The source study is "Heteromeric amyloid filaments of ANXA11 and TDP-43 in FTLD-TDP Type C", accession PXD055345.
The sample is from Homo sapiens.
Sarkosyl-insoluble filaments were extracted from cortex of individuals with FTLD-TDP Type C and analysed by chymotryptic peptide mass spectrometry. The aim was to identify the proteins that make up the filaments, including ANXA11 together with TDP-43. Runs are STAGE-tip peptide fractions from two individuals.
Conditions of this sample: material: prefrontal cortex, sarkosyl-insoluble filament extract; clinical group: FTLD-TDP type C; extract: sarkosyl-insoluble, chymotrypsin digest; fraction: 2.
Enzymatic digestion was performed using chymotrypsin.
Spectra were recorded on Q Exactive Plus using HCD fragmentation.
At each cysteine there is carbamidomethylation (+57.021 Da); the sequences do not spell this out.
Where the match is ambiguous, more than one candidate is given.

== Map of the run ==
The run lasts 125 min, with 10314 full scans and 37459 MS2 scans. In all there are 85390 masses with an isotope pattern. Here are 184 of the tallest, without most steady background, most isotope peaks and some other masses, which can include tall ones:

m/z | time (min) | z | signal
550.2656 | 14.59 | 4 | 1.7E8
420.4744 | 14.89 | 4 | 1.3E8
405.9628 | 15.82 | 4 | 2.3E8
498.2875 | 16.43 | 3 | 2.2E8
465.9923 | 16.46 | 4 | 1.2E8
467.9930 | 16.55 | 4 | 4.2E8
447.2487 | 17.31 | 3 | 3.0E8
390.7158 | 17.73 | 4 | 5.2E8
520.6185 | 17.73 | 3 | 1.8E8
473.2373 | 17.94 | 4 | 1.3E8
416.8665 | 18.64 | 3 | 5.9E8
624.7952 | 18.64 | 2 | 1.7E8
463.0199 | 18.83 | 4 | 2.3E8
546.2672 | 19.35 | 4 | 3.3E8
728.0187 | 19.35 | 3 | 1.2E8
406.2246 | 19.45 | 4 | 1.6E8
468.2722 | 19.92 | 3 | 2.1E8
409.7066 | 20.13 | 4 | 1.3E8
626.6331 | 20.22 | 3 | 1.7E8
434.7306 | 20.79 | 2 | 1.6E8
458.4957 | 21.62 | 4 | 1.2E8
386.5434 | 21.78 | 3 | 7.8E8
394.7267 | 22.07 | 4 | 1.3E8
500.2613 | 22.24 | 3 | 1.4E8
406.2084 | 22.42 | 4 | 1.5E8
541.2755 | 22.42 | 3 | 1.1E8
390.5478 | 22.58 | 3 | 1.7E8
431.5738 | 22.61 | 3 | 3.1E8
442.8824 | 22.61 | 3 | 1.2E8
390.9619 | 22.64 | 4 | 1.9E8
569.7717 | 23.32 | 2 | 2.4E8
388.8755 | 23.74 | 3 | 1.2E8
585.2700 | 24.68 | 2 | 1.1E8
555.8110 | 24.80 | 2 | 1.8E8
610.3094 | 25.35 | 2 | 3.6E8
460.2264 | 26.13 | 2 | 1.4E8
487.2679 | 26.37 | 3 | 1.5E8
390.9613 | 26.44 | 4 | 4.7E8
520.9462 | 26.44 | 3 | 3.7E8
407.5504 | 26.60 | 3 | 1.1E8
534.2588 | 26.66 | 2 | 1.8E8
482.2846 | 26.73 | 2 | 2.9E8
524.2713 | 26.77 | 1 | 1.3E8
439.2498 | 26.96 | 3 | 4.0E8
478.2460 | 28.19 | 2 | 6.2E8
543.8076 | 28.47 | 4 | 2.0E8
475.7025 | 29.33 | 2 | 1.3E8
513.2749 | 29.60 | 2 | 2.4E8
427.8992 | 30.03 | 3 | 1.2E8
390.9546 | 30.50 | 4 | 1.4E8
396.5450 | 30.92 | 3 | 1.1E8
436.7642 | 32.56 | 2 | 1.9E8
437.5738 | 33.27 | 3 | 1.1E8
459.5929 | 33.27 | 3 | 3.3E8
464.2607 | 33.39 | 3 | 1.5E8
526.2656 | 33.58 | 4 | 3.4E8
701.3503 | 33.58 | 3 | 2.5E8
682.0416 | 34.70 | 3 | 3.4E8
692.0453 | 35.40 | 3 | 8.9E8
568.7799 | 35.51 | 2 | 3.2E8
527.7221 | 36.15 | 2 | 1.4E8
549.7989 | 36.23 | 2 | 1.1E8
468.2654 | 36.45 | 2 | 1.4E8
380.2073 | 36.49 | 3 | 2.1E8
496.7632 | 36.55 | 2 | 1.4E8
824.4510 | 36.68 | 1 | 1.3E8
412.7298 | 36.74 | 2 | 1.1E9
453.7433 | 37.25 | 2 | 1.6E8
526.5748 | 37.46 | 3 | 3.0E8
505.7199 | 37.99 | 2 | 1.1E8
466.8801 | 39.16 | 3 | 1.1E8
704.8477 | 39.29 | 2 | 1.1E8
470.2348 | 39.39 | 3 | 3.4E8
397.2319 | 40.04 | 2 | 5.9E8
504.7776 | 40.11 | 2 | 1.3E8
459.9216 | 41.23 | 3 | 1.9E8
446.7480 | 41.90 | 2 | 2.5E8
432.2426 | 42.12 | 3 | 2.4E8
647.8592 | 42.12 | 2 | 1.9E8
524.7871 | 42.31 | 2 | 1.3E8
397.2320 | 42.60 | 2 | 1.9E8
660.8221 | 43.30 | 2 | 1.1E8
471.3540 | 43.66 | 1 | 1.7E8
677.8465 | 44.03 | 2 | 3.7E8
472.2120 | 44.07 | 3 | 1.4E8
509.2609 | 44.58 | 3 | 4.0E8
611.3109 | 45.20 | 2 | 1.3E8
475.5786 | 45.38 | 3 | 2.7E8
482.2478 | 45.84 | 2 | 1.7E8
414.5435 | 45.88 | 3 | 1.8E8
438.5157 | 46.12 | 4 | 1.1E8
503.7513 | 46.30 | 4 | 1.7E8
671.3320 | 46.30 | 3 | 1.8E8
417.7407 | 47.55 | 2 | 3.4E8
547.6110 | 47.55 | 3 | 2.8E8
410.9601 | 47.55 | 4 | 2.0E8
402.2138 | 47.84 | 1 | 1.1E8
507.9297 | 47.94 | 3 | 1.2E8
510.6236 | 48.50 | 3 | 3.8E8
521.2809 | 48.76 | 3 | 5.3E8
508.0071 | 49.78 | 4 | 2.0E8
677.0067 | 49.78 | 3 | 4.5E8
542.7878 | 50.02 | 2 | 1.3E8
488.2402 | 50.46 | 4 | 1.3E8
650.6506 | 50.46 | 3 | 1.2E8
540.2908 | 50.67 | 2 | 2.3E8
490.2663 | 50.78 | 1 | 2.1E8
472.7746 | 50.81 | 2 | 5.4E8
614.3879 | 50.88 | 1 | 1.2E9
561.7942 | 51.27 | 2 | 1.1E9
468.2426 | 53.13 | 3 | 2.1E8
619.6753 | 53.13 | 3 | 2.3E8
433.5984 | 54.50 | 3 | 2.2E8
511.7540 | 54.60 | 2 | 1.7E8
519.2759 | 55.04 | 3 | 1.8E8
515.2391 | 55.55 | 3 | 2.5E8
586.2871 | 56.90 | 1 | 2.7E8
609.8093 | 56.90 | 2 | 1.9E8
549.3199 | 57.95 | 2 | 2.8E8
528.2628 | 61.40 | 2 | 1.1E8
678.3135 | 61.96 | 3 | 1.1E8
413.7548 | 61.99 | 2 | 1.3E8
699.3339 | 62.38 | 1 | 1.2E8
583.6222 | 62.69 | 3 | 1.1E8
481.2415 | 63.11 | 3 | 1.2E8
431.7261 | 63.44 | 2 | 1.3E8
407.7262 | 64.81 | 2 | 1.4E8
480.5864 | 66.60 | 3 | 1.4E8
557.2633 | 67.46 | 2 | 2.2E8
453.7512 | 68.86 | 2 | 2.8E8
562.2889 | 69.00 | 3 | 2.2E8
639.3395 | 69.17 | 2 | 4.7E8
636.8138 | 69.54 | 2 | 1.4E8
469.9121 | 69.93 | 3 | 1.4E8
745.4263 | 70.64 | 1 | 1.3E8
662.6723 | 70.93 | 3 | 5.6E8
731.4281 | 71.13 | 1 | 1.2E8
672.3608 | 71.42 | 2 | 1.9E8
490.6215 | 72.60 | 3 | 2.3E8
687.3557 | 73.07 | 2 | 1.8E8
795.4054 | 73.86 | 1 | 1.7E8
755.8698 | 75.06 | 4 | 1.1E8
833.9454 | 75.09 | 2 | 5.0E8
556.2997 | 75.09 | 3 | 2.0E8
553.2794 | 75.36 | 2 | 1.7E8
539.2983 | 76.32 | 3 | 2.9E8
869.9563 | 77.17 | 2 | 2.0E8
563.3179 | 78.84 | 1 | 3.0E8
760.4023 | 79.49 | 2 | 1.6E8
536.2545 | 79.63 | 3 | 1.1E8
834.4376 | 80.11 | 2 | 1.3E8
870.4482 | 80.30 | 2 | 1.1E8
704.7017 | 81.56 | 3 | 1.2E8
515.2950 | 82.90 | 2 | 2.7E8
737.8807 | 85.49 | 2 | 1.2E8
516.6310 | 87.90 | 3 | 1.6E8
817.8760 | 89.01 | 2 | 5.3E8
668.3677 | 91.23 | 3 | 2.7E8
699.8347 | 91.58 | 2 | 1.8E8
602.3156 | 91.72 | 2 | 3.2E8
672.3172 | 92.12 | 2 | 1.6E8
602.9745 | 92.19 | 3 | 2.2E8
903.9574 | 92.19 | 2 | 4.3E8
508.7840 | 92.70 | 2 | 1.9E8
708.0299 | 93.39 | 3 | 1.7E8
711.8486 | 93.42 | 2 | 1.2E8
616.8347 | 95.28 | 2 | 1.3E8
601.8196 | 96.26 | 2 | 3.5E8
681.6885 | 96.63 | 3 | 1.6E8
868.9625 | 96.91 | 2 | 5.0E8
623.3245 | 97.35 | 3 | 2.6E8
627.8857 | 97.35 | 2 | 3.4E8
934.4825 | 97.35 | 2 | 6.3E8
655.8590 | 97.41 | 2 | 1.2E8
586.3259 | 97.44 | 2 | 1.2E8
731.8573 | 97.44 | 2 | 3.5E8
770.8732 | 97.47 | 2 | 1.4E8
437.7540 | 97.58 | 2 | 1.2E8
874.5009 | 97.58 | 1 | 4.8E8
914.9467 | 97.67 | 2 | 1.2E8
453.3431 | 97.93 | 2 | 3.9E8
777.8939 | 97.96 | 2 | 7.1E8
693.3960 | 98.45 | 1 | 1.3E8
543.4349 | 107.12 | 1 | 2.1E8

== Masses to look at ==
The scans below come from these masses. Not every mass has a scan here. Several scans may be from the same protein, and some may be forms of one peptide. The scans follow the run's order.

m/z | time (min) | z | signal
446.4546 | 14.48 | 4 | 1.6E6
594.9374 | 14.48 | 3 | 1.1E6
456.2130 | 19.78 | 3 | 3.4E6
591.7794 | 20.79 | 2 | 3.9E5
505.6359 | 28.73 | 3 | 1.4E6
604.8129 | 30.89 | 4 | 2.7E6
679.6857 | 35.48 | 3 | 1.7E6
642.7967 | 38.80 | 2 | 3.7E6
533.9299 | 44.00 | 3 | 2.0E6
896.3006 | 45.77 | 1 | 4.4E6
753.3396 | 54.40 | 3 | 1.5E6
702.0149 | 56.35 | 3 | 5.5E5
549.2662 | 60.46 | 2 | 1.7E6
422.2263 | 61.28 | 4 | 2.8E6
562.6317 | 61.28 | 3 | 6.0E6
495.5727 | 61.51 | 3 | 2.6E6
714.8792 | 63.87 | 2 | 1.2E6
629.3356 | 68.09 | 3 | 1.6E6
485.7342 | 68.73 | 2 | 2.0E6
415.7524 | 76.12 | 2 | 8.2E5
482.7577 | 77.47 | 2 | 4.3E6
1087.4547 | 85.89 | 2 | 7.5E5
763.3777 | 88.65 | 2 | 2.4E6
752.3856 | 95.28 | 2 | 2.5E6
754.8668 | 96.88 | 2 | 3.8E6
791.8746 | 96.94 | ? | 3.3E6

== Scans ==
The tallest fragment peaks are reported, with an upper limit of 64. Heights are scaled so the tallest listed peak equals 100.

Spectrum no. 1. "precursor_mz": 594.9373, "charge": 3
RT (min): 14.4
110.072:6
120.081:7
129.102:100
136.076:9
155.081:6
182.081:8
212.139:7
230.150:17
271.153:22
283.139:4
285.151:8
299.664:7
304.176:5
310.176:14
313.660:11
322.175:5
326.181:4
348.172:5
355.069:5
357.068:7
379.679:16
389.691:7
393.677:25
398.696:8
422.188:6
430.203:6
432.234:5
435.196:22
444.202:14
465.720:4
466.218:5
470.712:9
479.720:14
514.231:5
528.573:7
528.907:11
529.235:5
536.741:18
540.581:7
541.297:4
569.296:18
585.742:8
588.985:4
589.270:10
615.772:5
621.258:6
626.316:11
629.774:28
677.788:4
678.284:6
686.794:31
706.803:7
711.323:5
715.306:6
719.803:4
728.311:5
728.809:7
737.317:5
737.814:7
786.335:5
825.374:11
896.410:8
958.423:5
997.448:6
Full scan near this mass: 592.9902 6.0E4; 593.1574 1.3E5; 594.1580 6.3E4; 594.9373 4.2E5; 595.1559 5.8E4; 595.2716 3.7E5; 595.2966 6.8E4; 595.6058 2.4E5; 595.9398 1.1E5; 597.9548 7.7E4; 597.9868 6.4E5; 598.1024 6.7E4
Peptide call: FRQHGCTANDANTKY (firm)
Labelled peaks:
- imm. H, 110.072
- imm. F, 120.081
- imm. Y, 136.076
- y1+, 182.081
- internal TK-H2O, 212.139
- internal TK, 230.150
- b4++, 285.151
- b2+, 304.176
- y2+, 310.176
- b5++, 313.660
- b6++, 393.677
- b3+, 432.234
- b7-H2O++, 435.196
- b7++, 444.202
- b8-H2O++, 470.712
- b8++, 479.720
- b9++, 536.741
- a4+, 541.297
- b4+, 569.296
- b10-NH3++, 585.742
- parent-NH3+++, 589.270
- b11-NH3++, 621.258
- b5+, 626.316
- b11++, 629.774
- b12-H2O++, 677.788
- b12-NH3++, 678.284
- b12++, 686.794
- y6+, 711.323
- b13-H2O++, 728.311
- b13-NH3++, 728.809
- b13++, 737.317
- b13++ isotope, 737.814
- b6+, 786.335
- y7+, 825.374
- y8+, 896.410
- b8+, 958.423
- y9+, 997.448

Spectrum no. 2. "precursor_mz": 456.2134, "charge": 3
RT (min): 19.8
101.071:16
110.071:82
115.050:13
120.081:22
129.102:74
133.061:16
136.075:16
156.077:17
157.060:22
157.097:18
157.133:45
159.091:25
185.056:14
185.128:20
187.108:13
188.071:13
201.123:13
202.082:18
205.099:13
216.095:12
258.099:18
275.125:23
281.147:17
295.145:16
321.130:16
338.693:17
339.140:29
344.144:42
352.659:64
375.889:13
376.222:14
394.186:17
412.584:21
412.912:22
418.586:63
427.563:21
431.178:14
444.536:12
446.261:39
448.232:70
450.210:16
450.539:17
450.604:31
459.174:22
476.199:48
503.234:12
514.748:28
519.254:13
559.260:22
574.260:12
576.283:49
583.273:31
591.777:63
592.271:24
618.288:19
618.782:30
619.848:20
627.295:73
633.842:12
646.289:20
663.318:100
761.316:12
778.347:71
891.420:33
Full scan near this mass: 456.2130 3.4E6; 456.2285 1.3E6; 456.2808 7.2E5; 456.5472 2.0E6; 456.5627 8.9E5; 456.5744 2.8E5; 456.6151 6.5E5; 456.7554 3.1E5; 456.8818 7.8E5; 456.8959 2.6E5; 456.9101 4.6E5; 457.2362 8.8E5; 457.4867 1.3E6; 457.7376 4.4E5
Peptide call: SNHHLDSQSRW (firm)
Labelled peaks:
- imm. Q, 101.071
- imm. H, 110.071
- imm. W, 159.091
- b2-NH3+, 185.056
- b2+, 202.082
- y1+, 205.099
- internal SQ, 216.095
- internal HH, 275.125
- b5++, 295.145
- b3-H2O+, 321.130
- b3+, 339.140
- b6-NH3++, 344.144
- b6++, 352.659
- y3+, 448.232
- parent-H2O+++, 450.210
- parent-NH3+++, 450.539
- b4-NH3+, 459.174
- b4+, 476.199
- internal HHLD, 503.234
- y8++, 514.748
- y4-NH3+, 559.260
- y4+, 576.283
- y9++, 583.273
- y5-NH3+, 646.289
- y5+, 663.318
- y6-NH3+, 761.316
- y6+, 778.347
- y7+, 891.420

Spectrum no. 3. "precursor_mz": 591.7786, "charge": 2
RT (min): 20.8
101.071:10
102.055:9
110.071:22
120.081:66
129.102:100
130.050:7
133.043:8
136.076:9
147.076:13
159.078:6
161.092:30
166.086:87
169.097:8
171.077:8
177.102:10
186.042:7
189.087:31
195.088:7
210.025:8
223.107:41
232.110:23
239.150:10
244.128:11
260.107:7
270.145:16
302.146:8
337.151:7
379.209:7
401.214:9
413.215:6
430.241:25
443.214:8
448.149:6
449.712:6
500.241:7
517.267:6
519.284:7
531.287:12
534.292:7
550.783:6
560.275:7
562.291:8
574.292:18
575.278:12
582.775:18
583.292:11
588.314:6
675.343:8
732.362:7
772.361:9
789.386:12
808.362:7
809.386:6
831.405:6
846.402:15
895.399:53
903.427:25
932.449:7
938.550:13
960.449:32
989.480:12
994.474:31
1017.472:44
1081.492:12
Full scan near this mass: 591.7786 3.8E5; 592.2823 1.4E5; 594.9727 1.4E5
Peptide call: TSVSRSGGGGGGGF (firm)
Labelled peaks:
- imm. F, 120.081
- a2+, 161.092
- y1+, 166.086
- b2-H2O+, 171.077
- b2+, 189.087
- y2+, 223.107
- b3-H2O+, 270.145
- y4+, 337.151
- internal SVSR, 430.241
- b11-H2O++, 443.214
- b13-H2O++, 500.241
- b5+, 531.287
- parent-H2O++, 582.775
- b7+, 675.343
- b8+, 732.362
- b9-NH3+, 772.361
- b9+, 789.386
- y10+, 808.362
- b10+, 846.402
- y11+, 895.399
- b11+, 903.427
- a12+, 932.449
- b12+, 960.449
- a13+, 989.480
- y12+, 994.474
- b13+, 1017.472
- y13+, 1081.492

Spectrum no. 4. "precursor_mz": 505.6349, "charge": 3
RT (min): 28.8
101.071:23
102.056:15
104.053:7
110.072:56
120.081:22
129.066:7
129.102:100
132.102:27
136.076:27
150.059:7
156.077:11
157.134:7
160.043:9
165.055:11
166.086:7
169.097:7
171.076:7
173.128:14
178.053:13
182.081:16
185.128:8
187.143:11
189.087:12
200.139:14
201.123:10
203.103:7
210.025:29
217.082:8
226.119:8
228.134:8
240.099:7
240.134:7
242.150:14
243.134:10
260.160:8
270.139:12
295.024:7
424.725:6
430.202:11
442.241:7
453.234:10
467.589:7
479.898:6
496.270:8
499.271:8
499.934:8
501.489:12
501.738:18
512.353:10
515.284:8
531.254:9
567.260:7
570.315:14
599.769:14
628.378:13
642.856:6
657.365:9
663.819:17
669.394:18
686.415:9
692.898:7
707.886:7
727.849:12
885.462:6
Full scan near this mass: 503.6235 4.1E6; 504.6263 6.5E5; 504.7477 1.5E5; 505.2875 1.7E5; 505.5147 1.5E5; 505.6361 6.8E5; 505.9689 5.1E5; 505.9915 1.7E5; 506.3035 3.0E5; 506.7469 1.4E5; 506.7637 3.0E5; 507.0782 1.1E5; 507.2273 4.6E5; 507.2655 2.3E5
Peptide call: KKALATSEAKVQQL (good)
Labelled peaks:
- imm. Q, 101.071
- imm. E, 102.056
- b2++, 129.102
- y1+, 132.102
- y2-H2O+, 242.150
- y2-NH3+, 243.134
- y2+, 260.160
- b9-NH3++, 442.241
- b5+, 512.353
- b12++, 628.378
- y6-NH3+, 669.394
- y6+, 686.415
- y8-NH3+, 885.462

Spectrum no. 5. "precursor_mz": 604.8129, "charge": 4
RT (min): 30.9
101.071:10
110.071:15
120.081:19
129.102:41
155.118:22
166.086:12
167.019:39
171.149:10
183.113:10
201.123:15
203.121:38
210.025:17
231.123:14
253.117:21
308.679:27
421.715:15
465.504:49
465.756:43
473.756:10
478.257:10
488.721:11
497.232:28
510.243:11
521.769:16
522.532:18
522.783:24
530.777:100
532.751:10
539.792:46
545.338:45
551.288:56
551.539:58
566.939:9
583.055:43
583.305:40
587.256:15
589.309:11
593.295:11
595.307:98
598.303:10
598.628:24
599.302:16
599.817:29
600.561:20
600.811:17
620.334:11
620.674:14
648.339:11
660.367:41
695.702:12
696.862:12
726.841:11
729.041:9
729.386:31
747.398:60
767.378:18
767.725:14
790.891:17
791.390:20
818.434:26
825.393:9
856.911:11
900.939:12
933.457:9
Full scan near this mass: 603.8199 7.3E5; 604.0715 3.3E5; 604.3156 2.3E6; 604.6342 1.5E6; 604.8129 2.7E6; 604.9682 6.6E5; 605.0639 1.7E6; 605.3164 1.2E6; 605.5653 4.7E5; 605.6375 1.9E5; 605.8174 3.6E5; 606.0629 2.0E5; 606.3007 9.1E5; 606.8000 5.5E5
Peptide call: VDDLDRRGPPPPPTASEPTRRS (good)
Labelled peaks:
- y5++, 308.679
- y19++++, 522.532
- y19++++ isotope, 522.783
- y10++, 551.288
- y11++, 599.817
- parent-NH3++++, 600.561
- b11-H2O++, 600.811
- y17+++, 620.334
- y12++, 648.339
- y13++, 696.862
- b17++, 900.939

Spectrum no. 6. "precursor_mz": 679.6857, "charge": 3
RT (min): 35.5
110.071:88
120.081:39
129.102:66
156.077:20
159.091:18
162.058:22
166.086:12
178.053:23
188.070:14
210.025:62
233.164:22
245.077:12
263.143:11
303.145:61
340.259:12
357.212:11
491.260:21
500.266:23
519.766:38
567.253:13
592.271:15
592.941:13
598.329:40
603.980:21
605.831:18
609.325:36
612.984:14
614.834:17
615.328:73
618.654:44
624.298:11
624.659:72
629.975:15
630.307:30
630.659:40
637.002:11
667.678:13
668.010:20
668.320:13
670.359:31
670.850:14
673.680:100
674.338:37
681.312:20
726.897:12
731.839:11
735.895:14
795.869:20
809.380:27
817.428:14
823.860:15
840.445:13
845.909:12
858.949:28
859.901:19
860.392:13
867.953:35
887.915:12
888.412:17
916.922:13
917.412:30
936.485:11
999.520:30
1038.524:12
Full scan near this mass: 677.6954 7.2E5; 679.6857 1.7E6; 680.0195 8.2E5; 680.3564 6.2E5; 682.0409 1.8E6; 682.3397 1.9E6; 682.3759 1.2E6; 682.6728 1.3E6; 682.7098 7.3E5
Peptide call: EDLNKRKDTKEIYTHF (firm)
Labelled peaks:
- imm. H, 110.071
- imm. F, 120.081
- y1+, 166.086
- b2+, 245.077
- y2+, 303.145
- b8-H2O++, 491.260
- b8++, 500.266
- y8++, 519.766
- y4+, 567.253
- y14+++, 598.329
- b10-H2O++, 605.831
- b10++, 614.834
- parent-H2O+++, 673.680
- b12-H2O++, 726.897
- b12++, 735.895
- y6+, 809.380
- b13++, 817.428
- y13++, 840.445
- b14-H2O++, 858.949
- b14++, 867.953
- b15++, 936.485
- b8+, 999.520
- y8+, 1038.524

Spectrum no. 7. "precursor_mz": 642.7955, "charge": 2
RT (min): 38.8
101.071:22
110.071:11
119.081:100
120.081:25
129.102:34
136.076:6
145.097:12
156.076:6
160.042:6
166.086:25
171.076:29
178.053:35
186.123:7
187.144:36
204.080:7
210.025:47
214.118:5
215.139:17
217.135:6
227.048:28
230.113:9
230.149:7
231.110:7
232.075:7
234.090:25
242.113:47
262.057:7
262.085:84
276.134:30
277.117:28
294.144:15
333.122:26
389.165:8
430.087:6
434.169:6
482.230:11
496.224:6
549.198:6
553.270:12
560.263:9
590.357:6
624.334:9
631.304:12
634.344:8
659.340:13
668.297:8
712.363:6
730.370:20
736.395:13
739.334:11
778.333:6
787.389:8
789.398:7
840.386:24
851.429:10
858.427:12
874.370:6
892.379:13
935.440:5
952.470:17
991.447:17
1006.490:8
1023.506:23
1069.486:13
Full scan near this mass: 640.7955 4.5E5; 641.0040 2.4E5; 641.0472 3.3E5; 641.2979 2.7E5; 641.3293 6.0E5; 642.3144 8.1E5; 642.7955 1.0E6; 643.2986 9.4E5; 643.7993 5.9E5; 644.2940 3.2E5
Peptide call: TCATDTKNVQF (firm)
Labelled peaks:
- imm. Q, 101.071
- imm. F, 120.081
- y1+, 166.086
- a2+, 234.090
- b2+, 262.085
- y2-H2O+, 276.134
- y2-NH3+, 277.117
- y2+, 294.144
- b3+, 333.122
- internal ATDT, 389.165
- b4+, 434.169
- b9++, 496.224
- b5+, 549.198
- y6+, 736.395
- b7+, 778.333
- y7+, 851.429
- b8-H2O+, 874.370
- b8+, 892.379
- y8-NH3+, 935.440
- y8+, 952.470
- b9+, 991.447
- y9-NH3+, 1006.490
- y9+, 1023.506
Likely interfering peptide: TLTQTADGRSSF, 2+, precursor 642.32. Ions: b2+ 215.139, y5+ 553.270, y6+ 668.297, y7+ 739.334, y8+ 840.386, y10+ 1069.486

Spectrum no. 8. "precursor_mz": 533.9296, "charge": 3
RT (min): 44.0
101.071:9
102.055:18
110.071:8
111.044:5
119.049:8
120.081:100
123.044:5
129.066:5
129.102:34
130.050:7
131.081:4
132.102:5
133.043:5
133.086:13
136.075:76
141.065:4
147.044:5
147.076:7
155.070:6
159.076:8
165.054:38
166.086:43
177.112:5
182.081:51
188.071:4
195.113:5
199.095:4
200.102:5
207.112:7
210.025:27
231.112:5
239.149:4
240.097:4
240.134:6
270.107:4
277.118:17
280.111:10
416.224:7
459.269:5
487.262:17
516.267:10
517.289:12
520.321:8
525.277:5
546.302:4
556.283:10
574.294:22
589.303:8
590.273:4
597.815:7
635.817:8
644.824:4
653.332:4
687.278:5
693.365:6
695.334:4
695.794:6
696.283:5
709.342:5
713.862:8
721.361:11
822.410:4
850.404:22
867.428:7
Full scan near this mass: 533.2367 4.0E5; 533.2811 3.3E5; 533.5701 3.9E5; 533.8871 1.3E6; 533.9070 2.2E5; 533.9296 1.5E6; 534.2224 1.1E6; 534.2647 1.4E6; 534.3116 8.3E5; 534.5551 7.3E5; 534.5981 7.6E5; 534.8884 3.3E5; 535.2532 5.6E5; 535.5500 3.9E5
Peptide call: RTTGASFEKAQQEF (firm)
Labelled peaks:
- imm. Q, 101.071
- imm. E, 102.055
- imm. F, 120.081
- y1+, 166.086
- b4-NH3++, 200.102
- y2-H2O+, 277.118
- b4+, 416.224
- a5+, 459.269
- b5+, 487.262
- b10-H2O++, 516.267
- a6+, 546.302
- b6-H2O+, 556.283
- b6+, 574.294
- b11++, 589.303
- b12++, 653.332
- a7+, 693.365
- b13-NH3++, 709.342
- b7+, 721.361
- a8+, 822.410
- b8+, 850.404

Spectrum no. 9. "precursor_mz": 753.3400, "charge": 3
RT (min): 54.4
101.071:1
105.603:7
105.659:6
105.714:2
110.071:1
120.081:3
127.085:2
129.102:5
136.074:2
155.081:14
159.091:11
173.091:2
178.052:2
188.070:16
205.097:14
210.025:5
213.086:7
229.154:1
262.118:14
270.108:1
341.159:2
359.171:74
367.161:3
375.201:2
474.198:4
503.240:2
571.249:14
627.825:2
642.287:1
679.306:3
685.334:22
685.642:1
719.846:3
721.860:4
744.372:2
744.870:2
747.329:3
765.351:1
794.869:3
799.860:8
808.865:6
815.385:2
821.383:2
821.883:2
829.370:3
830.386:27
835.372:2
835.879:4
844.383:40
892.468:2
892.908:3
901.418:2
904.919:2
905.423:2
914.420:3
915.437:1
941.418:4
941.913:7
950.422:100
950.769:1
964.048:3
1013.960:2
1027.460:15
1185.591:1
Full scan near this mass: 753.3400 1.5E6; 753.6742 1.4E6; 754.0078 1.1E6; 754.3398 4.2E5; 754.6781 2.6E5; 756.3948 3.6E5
Peptide call: [+42.0106]-SRKGPRAEVCADCSAPDPGW (good)
Labelled peaks:
- internal GP-CO, 127.085
- internal GP, 155.081
- imm. W, 159.091
- y1+, 205.097
- internal PD, 213.086
- y2+, 262.118
- internal DPG, 270.108
- y3-H2O+, 341.159
- y3+, 359.171
- internal PDPG, 367.161
- y4+, 474.198
- y5+, 571.249
- b11++, 627.825
- y6+, 642.287
- b12++, 685.334
- parent-H2O+++, 747.329
- b13++, 765.351
- b14-H2O++, 799.860
- b14++, 808.865
- b15-H2O++, 835.372
- b15-H2O++ isotope, 835.879
- b15++, 844.383
- b16++, 892.908
- b17-H2O++, 941.418
- b17-NH3++, 941.913
- b17++, 950.422
- b19++, 1027.460

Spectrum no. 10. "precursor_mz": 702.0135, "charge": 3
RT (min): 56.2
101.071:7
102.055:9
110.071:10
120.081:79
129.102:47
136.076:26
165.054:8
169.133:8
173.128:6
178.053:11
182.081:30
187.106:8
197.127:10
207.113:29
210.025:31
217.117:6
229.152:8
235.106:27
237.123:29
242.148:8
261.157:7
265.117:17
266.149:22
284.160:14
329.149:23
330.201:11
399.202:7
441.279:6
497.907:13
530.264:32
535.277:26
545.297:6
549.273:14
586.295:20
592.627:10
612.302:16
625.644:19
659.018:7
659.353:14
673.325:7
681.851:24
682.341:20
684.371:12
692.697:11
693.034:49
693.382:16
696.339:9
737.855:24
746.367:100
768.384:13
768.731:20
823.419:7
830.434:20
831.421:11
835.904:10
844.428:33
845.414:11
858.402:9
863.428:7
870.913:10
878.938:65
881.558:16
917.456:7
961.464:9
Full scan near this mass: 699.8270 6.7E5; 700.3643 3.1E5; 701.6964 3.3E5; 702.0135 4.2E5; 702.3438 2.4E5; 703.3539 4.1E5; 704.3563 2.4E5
Peptide call: RRERPGSEEPPAEPVSFY isolated at M+1 (good)
Labelled peaks:
- imm. E, 102.055
- imm. F, 120.081
- imm. Y, 136.076
- y1+, 182.081
- internal PPA, 266.149
- internal PVS, 284.160
- y2+, 329.149
- b9++, 549.273
- y5+, 612.302
- b12++, 681.851
- b13-NH3++, 737.855
- b13++, 746.367
- b15++, 844.428
- b16-H2O++, 878.938

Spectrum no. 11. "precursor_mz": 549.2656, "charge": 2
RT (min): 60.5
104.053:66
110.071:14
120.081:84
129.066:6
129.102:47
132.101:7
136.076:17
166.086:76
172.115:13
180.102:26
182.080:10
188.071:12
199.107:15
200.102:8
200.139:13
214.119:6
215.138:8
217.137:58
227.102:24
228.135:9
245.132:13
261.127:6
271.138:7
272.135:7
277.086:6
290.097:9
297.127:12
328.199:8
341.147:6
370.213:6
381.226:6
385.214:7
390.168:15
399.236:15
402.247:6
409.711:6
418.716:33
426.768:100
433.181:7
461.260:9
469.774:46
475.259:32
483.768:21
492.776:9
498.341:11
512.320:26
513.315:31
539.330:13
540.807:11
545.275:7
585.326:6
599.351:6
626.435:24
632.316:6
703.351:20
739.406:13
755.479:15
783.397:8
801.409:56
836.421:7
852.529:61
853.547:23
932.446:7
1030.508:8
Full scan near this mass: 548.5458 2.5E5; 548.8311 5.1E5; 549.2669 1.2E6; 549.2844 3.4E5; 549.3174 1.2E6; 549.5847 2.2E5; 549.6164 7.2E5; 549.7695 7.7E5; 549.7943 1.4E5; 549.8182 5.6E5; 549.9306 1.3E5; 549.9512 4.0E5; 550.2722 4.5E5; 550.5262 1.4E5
Peptide call: AGAKAISSDMF (firm)
Labelled peaks:
- imm. M, 104.053
- imm. F, 120.081
- b2+, 129.066
- y1+, 166.086
- b3+, 200.102
- internal SSD, 290.097
- y2+, 297.127
- b4+, 328.199
- b5-H2O+, 381.226
- b5+, 399.236
- b6+, 512.320
- b7+, 599.351
- b9-H2O+, 783.397
- b9+, 801.409
- b10+, 932.446
Likely interfering peptide: IM[+15.9949]ELINNVAKAHGGY, 3+, precursor 549.28. Ions: y1+ 182.080, b2+ 261.127, b3+ 390.168, y4+ 433.181, y6+ 632.316, y7+ 703.351, y10+ 1030.508

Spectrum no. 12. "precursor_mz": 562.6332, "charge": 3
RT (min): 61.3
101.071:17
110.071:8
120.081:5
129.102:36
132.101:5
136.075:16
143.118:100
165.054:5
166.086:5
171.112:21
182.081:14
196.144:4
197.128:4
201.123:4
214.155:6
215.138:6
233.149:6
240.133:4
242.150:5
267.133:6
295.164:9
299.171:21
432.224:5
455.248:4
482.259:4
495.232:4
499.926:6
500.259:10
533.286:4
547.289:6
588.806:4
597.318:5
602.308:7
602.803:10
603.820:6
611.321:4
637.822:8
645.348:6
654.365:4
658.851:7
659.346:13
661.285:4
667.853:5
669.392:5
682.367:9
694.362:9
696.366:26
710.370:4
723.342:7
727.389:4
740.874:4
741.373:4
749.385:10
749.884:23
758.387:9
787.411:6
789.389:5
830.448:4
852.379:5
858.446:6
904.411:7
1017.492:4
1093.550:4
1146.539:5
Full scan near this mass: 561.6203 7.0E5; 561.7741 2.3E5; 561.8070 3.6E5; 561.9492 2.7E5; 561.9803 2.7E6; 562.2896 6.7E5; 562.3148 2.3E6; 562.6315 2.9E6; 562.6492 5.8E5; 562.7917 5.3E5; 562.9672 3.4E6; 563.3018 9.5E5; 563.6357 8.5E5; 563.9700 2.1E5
Peptide call: GIQLKEIDKNDHLY (firm)
Labelled peaks:
- imm. Q, 101.071
- imm. H, 110.071
- imm. Y, 136.075
- a2+, 143.118
- b2+, 171.112
- y1+, 182.081
- internal IQ-CO, 214.155
- internal IQ, 242.150
- y2+, 295.164
- b3+, 299.171
- y3+, 432.224
- internal KNDH, 495.232
- y10++, 637.822
- b6+, 669.392
- y11++, 694.362
- b12++, 696.366
- y12-H2O++, 749.385
- y12-NH3++, 749.884
- y12++, 758.387
- y6+, 789.389
- y7+, 904.411
- y8+, 1017.492
- y9+, 1146.539

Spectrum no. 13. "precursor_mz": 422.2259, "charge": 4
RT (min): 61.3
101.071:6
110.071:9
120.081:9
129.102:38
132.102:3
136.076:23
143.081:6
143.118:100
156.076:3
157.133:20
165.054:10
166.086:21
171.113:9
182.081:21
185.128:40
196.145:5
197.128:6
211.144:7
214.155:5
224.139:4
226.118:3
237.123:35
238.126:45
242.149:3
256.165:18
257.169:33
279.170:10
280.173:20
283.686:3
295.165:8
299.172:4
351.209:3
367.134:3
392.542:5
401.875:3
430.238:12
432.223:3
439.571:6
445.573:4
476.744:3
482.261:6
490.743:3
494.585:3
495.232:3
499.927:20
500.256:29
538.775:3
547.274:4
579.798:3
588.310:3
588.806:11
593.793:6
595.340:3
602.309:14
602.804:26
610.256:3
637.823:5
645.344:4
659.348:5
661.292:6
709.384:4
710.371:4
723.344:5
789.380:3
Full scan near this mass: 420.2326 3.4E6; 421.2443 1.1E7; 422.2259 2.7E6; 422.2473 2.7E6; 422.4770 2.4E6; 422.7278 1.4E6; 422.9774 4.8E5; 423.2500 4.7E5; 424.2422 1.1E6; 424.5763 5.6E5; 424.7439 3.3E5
Same neutral mass as scan 12, at another charge and at about the same time. Recurring here: that scan's b2+, b3+, y1+, y2+, y3+ and y10++.
Peptide call: GIQLKEIDKNDHLY (firm)
Labelled peaks:
- imm. Q, 101.071
- imm. H, 110.071
- imm. Y, 136.076
- a2+, 143.118
- b2+, 171.113
- y1+, 182.081
- y2+, 295.165
- b3+, 299.172
- internal NDH, 367.134
- y3+, 432.223
- internal KNDH, 495.232
- y10++, 637.823
- y5+, 661.292

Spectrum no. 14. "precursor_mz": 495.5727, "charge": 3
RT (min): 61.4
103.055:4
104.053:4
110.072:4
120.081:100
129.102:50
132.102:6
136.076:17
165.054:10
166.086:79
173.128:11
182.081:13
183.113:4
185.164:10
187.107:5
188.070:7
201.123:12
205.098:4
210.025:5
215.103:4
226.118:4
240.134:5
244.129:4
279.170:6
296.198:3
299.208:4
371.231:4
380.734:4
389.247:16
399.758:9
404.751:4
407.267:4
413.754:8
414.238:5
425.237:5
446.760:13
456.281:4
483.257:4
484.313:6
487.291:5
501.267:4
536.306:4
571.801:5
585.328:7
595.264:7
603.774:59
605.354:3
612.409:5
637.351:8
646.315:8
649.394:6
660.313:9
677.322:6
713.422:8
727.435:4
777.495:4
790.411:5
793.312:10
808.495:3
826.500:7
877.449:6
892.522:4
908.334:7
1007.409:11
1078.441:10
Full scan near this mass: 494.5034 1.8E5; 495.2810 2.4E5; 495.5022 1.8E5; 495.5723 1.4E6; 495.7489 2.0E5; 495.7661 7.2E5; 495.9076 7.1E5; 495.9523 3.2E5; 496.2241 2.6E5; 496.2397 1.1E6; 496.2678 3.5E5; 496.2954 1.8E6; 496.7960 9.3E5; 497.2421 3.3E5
Peptide call: KAVDSSSMREDLF (good)
Labelled peaks:
- imm. M, 104.053
- imm. F, 120.081
- y1+, 166.086
- b2-NH3+, 183.113
- internal VD-CO, 187.107
- internal VD, 215.103
- y2+, 279.170
- b3+, 299.208
- b4+, 414.238
- b5-H2O+, 483.257
- b5+, 501.267
- b11-NH3++, 595.264
- b11++, 603.774
- b12++, 660.313

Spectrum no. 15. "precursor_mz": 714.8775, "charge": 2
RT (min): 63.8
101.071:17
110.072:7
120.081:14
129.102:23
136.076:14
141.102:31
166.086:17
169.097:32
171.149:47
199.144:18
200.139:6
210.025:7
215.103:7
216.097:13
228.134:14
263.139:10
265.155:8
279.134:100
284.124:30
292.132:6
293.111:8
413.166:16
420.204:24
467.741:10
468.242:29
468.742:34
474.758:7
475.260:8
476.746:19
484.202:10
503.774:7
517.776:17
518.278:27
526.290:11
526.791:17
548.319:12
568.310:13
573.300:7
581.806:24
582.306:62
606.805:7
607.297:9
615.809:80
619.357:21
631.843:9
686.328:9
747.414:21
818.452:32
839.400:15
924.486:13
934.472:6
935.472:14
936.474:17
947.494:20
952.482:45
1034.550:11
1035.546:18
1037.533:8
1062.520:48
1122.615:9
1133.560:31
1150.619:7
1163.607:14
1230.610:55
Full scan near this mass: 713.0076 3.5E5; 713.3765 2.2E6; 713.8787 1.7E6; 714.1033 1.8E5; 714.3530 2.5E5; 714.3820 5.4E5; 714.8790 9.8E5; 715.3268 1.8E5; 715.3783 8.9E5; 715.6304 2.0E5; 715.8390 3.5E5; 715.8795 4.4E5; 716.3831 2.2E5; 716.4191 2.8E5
Peptide call: VVPADEAQARIPY (firm)
Labelled peaks:
- imm. Q, 101.071
- imm. Y, 136.076
- internal PA-CO, 141.102
- internal PA, 169.097
- a2+, 171.149
- b2+, 199.144
- y2+, 279.134
- internal PAD, 284.124
- internal PADE, 413.166
- internal PADEA, 484.202
- y4+, 548.319
- y11-H2O++, 606.805
- y11-NH3++, 607.297
- y11++, 615.809
- y5+, 619.357
- y6+, 747.414
- y7+, 818.452
- y8+, 947.494
- b10+, 1037.533
- y9+, 1062.520
- y10+, 1133.560
- b11+, 1150.619
- y11+, 1230.610

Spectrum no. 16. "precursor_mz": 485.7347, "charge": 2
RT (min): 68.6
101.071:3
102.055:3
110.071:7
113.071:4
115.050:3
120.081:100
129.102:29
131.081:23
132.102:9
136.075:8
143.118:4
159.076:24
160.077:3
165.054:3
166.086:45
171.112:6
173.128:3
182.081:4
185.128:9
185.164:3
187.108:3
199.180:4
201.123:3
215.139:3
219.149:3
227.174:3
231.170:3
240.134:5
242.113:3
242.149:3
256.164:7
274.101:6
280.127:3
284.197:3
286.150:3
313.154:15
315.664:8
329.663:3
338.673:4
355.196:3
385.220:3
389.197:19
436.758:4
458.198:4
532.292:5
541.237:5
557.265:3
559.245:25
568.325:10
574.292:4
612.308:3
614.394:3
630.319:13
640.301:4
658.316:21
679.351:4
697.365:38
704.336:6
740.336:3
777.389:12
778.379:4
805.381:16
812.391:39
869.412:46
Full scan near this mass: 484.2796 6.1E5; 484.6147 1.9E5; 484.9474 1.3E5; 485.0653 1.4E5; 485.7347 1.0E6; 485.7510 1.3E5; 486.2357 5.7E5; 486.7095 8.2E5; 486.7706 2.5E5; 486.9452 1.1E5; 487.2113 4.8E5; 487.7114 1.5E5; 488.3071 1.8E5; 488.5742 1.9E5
Peptide call: TGDERVFF (firm)
Labelled peaks:
- imm. E, 102.055
- imm. F, 120.081
- a2+, 131.081
- b2+, 159.076
- y1+, 166.086
- b3+, 274.101
- b5++, 280.127
- internal ER, 286.150
- y2+, 313.154
- b6++, 329.663
- internal ERV, 385.220
- internal GDER, 458.198
- b5-H2O+, 541.237
- b5+, 559.245
- y4+, 568.325
- a6+, 630.319
- b6-H2O+, 640.301
- b6+, 658.316
- y5-H2O+, 679.351
- y5+, 697.365
- a7+, 777.389
- b7+, 805.381
- y6+, 812.391
- y7+, 869.412

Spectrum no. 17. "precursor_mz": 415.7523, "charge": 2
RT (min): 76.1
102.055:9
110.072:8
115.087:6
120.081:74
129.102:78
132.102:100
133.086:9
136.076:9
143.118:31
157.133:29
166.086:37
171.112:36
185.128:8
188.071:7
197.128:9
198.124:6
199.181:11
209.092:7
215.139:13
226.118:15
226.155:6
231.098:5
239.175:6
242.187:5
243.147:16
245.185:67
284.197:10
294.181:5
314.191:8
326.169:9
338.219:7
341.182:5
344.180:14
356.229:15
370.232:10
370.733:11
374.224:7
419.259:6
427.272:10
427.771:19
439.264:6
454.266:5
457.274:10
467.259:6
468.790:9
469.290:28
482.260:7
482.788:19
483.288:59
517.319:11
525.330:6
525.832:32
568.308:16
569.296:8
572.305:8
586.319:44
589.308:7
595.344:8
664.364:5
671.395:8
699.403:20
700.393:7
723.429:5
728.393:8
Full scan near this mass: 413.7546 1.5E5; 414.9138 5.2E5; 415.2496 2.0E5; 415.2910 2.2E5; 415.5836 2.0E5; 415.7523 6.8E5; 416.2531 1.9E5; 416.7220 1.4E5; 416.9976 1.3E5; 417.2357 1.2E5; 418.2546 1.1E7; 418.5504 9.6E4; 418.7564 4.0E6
Peptide call: KNLTEIL (tentative); else NKLTELL (speculative); else KNLTELL (speculative)
Labelled peaks for the first candidate:
- imm. E, 102.055
- y1+, 132.102
- b2-NH3+, 226.118
- b2+, 243.147
- y2+, 245.185
- internal LTE-H2O, 326.169
- b3-H2O+, 338.219
- internal LTE, 344.180
- b3+, 356.229
- y3+, 374.224
- b4-H2O+, 439.264
- b4+, 457.274
- b5-H2O+, 568.308
- b5-NH3+, 569.296
- b5+, 586.319
- b6+, 699.403

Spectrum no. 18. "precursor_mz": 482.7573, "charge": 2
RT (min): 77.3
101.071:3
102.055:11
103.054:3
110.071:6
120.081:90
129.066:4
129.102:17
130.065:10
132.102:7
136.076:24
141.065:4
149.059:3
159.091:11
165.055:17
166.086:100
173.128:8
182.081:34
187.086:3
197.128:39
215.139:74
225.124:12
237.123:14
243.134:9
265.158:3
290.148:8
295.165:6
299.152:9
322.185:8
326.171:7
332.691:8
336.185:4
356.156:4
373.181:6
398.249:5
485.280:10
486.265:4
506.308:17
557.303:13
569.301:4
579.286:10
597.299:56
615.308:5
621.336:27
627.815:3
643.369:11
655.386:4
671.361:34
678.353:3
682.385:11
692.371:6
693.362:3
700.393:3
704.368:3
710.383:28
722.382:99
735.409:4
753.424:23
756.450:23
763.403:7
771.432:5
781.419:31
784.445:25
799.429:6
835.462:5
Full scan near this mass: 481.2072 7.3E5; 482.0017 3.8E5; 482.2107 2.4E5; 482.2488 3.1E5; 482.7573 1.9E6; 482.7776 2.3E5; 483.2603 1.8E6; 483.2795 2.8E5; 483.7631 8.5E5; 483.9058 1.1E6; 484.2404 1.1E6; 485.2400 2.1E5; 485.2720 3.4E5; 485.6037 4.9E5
Peptide call: ELTDRLAF (firm)
Labelled peaks:
- a1+, 102.055
- imm. F, 120.081
- y1+, 166.086
- a2+, 215.139
- b2-H2O+, 225.124
- y2+, 237.123
- b2+, 243.134
- b5-H2O++, 299.152
- b3-H2O+, 326.171
- internal TDR, 373.181
- internal LTDR, 486.265
- y4+, 506.308
- b5-H2O+, 597.299
- b5+, 615.308
- y5+, 621.336
- y6-H2O+, 704.368
- b6-H2O+, 710.383
- y6+, 722.382
- a7+, 771.432
- b7-H2O+, 781.419
- b7+, 799.429
- y7+, 835.462

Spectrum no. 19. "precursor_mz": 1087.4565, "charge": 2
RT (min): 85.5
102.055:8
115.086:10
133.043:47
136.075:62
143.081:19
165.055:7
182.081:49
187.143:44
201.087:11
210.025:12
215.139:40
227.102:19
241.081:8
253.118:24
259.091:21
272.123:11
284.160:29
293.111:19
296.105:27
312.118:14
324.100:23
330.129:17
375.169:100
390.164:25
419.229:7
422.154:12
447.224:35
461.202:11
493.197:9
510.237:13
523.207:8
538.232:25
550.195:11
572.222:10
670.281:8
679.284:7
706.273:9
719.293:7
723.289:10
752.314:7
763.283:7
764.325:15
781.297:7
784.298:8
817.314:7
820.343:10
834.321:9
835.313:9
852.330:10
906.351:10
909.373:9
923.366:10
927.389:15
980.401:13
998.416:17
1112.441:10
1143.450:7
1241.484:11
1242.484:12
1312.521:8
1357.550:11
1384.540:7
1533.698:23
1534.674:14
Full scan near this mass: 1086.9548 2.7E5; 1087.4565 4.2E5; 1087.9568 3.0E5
Peptide call: TICYPEYAGSNTYEEAAAY isolated at M+1 (firm)
Labelled peaks:
- imm. E, 102.055
- imm. C(cam), 133.043
- imm. Y, 136.075
- y1+, 182.081
- a2+, 187.143
- b2+, 215.139
- y2+, 253.118
- internal EAA, 272.123
- internal EEA-H2O, 312.118
- internal EEA, 330.129
- b3+, 375.169
- internal YPE, 390.164
- internal YEE, 422.154
- internal PEYA, 461.202
- a4+, 510.237
- b4+, 538.232
- internal CYPE, 550.195
- b6+, 764.325
- b7-H2O+, 909.373
- b7+, 927.389

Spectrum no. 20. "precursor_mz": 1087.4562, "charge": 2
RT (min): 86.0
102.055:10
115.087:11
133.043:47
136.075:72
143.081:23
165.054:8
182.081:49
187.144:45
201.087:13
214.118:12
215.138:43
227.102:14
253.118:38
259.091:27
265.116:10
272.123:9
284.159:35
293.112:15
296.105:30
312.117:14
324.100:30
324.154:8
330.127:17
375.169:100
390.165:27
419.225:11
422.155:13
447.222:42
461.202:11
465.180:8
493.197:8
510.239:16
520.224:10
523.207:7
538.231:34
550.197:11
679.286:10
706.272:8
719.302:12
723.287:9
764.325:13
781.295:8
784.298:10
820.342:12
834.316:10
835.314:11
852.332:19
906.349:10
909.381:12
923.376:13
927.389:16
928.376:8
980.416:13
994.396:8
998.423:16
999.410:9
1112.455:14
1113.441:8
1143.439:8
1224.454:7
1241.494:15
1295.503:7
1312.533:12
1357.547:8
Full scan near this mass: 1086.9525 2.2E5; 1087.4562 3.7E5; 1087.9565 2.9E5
Peptide call: TICYPEYAGSNTYEEAAAY isolated at M+1 (firm)
Labelled peaks:
- imm. E, 102.055
- internal AA-CO, 115.087
- imm. C(cam), 133.043
- imm. Y, 136.075
- internal AA, 143.081
- y1+, 182.081
- a2+, 187.144
- internal EA, 201.087
- internal AAA, 214.118
- b2+, 215.138
- internal PE, 227.102
- y2+, 253.118
- internal EE, 259.091
- internal TY, 265.116
- internal EAA, 272.123
- internal EY, 293.112
- internal CY-CO, 296.105
- internal EEA-H2O, 312.117
- internal CY, 324.100
- y3+, 324.154
- internal EEA, 330.127
- b3+, 375.169
- internal YPE, 390.165
- internal YEE, 422.155
- internal PEYA, 461.202
- a4+, 510.239
- b4-H2O+, 520.224
- b4+, 538.231
- internal CYPE, 550.197
- b6+, 764.325
- b7-H2O+, 909.381
- b7+, 927.389
- b8-H2O+, 980.416
- b8+, 998.423

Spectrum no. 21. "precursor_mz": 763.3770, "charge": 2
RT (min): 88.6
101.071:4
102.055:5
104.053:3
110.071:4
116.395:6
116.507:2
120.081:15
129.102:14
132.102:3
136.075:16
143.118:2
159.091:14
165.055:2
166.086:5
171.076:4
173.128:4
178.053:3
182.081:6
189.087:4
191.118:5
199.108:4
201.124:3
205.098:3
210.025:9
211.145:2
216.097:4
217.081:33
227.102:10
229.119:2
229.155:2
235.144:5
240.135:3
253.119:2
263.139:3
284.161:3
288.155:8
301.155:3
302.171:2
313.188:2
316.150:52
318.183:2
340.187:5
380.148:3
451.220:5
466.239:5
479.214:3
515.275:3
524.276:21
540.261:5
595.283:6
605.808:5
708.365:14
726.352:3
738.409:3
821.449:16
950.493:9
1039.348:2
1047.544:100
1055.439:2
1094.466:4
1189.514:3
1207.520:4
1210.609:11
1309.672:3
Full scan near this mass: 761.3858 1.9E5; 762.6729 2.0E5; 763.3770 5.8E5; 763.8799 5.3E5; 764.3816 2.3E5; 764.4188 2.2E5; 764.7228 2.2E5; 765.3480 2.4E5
Peptide call: TDVYPEIIERAGY (firm)
Labelled peaks:
- imm. E, 102.055
- imm. Y, 136.075
- y1+, 182.081
- a2+, 189.087
- internal PE-CO, 199.108
- b2+, 217.081
- internal PE, 227.102
- internal VY-CO, 235.144
- internal VY, 263.139
- a3+, 288.155
- b3+, 316.150
- internal PEI, 340.187
- a4+, 451.220
- y4+, 466.239
- b4+, 479.214
- y9-H2O++, 515.275
- y9++, 524.276
- y5+, 595.283
- y10++, 605.808
- y6+, 708.365
- internal PEIIER, 738.409
- y7+, 821.449
- y8+, 950.493
- y9+, 1047.544
- y10+, 1210.609
- y11+, 1309.672

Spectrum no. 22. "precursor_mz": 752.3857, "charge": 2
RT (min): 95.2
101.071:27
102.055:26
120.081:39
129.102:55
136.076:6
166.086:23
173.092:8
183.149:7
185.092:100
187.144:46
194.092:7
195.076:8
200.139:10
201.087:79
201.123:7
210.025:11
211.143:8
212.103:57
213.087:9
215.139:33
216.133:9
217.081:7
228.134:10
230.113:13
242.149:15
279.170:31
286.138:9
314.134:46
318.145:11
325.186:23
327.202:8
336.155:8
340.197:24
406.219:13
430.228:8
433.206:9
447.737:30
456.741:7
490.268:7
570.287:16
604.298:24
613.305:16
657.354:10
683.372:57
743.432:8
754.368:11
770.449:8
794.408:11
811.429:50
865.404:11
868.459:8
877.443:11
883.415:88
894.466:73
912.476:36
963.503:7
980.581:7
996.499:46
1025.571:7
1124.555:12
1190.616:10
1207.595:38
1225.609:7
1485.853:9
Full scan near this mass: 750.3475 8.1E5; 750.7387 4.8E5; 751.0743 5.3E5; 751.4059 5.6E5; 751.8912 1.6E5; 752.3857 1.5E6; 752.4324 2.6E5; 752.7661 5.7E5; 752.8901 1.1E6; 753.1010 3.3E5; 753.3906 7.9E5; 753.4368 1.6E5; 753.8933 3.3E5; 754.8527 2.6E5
Peptide call: [+42.0106]-AAEPNKTEIQTLF (firm)
Labelled peaks:
- imm. Q, 101.071
- imm. E, 102.055
- imm. F, 120.081
- y1+, 166.086
- b2+, 185.092
- y2+, 279.170
- a3+, 286.138
- b3+, 314.134
- internal PNK, 340.197
- b8-H2O++, 433.206
- y4-H2O+, 490.268
- internal PNKTE, 570.287
- b11-H2O++, 604.298
- b11++, 613.305
- internal PNKTEI, 683.372
- b7+, 754.368
- b8-H2O+, 865.404
- b8+, 883.415
- b9+, 996.499
- b10+, 1124.555
- b11-H2O+, 1207.595
- b11+, 1225.609

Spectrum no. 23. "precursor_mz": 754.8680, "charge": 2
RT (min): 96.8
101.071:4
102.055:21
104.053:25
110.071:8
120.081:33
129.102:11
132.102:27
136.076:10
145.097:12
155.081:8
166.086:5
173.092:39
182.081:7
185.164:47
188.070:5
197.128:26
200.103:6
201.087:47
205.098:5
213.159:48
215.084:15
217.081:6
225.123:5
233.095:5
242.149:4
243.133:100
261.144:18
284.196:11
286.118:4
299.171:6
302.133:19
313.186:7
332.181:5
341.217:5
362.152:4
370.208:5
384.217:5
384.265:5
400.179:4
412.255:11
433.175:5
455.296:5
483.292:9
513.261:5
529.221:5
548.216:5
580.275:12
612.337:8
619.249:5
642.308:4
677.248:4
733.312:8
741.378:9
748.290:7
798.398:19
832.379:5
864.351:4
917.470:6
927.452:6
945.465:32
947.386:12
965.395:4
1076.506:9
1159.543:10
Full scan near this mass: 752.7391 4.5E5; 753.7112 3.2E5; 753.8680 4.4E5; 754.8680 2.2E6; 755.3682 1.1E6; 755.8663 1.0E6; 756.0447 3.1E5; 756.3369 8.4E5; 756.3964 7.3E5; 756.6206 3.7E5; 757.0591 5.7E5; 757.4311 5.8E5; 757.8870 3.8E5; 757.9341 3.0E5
Peptide call: VLAGAAEEGFMTAEL (firm)
Labelled peaks:
- imm. E, 102.055
- imm. M, 104.053
- imm. F, 120.081
- y1+, 132.102
- internal TA-CO, 145.097
- internal TA-H2O, 155.081
- internal TA, 173.092
- a2+, 185.164
- internal AGA, 200.103
- internal AE, 201.087
- internal GF, 205.098
- b2+, 213.159
- internal MT-H2O, 215.084
- internal MT, 233.095
- internal LAG, 242.149
- y2-H2O+, 243.133
- y2+, 261.144
- b3+, 284.196
- internal TAE, 302.133
- internal LAGA, 313.186
- y3+, 332.181
- b4+, 341.217
- b5+, 412.255
- internal MTAE, 433.175
- a6+, 455.296
- b6+, 483.292
- b7+, 612.337
- b8+, 741.378
- b9+, 798.398
- a10+, 917.470
- b10-H2O+, 927.452
- b10+, 945.465
- b11+, 1076.506
- b12-H2O+, 1159.543

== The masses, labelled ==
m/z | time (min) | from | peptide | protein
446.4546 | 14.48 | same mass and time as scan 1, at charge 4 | FRQHGCTANDANTKY | ARFGAP2
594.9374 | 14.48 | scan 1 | FRQHGCTANDANTKY | ARFGAP2
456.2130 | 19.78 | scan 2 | SNHHLDSQSRW | TCERG1
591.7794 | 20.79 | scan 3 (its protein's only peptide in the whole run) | TSVSRSGGGGGGGF | KRT5 (or a close relative), a contaminant (rests on one peptide)
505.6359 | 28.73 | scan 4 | KKALATSEAKVQQL | GIT1
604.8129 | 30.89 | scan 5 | VDDLDRRGPPPPPTASEPTRRS | TCERG1
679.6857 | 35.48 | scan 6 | EDLNKRKDTKEIYTHF | GNAI1 (or a close relative)
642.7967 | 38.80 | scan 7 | TCATDTKNVQF | GNAI1 (or a close relative)
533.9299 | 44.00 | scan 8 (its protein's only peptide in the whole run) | RTTGASFEKAQQEF | SCAMP1 (rests on one peptide)
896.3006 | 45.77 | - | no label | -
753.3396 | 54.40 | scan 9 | [+42.0106]-SRKGPRAEVCADCSAPDPGW | GIT1
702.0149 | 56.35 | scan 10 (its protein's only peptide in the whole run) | RRERPGSEEPPAEPVSFY isolated at M+1 | RNPEP (rests on one peptide)
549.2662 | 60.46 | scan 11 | AGAKAISSDMF | ARFGAP2
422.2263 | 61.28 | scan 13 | GIQLKEIDKNDHLY | MAGED2
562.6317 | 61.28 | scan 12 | GIQLKEIDKNDHLY | MAGED2
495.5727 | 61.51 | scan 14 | KAVDSSSMREDLF | TCERG1
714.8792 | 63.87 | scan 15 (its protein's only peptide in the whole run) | VVPADEAQARIPY | PLD3 (rests on one peptide)
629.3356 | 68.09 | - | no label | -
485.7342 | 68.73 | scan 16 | TGDERVFF | TCERG1
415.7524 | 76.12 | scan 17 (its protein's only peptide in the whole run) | KNLTEIL (uncertain) | ERBB4 (or a close relative), if the peptide is right (rests on one peptide)
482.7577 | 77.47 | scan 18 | ELTDRLAF | GIT1 (or a close relative)
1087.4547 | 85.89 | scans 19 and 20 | TICYPEYAGSNTYEEAAAY isolated at M+1 | GNAI1
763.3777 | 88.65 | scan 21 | TDVYPEIIERAGY | MAGED2
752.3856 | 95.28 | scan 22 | [+42.0106]-AAEPNKTEIQTLF | ARFGAP2
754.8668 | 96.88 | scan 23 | VLAGAAEEGFMTAEL | GNAI1
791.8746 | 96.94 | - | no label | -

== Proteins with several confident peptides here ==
- Scans 1, 11 and 22: 3 peptides of ADP-ribosylation factor GTPase-activating protein 2 (ARFGAP2, Q8N6H7). These scans cover residues 2-14, 92-106 and 426-436 of its 521 residues.
- Scans 2, 5, 14 and 16: 4 peptides of Transcription elongation regulator 1 (TCERG1, O14776). These scans cover residues 539-546, 804-814, 828-840 and 1075-1096 of its 1098 residues.
- Scans 4, 9 and 18: 3 peptides of ARF GTPase-activating protein GIT1 (GIT1, Q9Y2X7). These scans cover residues 2-21, 225-232 and 430-443 of its 761 residues. 1 of the peptides could also come from a close relative.
- Scans 6, 7, 19, 20 and 23: 4 peptides of Guanine nucleotide-binding protein G(i) subunit alpha-1 (GNAI1, P63096). These scans cover residues 109-123, 284-302 and 308-334 of its 354 residues. 2 of the peptides could also come from a close relative.
- Scans 12, 13 and 21: 2 peptides of Melanoma-associated antigen D2 (MAGED2, Q9UNF1). These scans cover residues 314-326 and 333-346 of its 606 residues.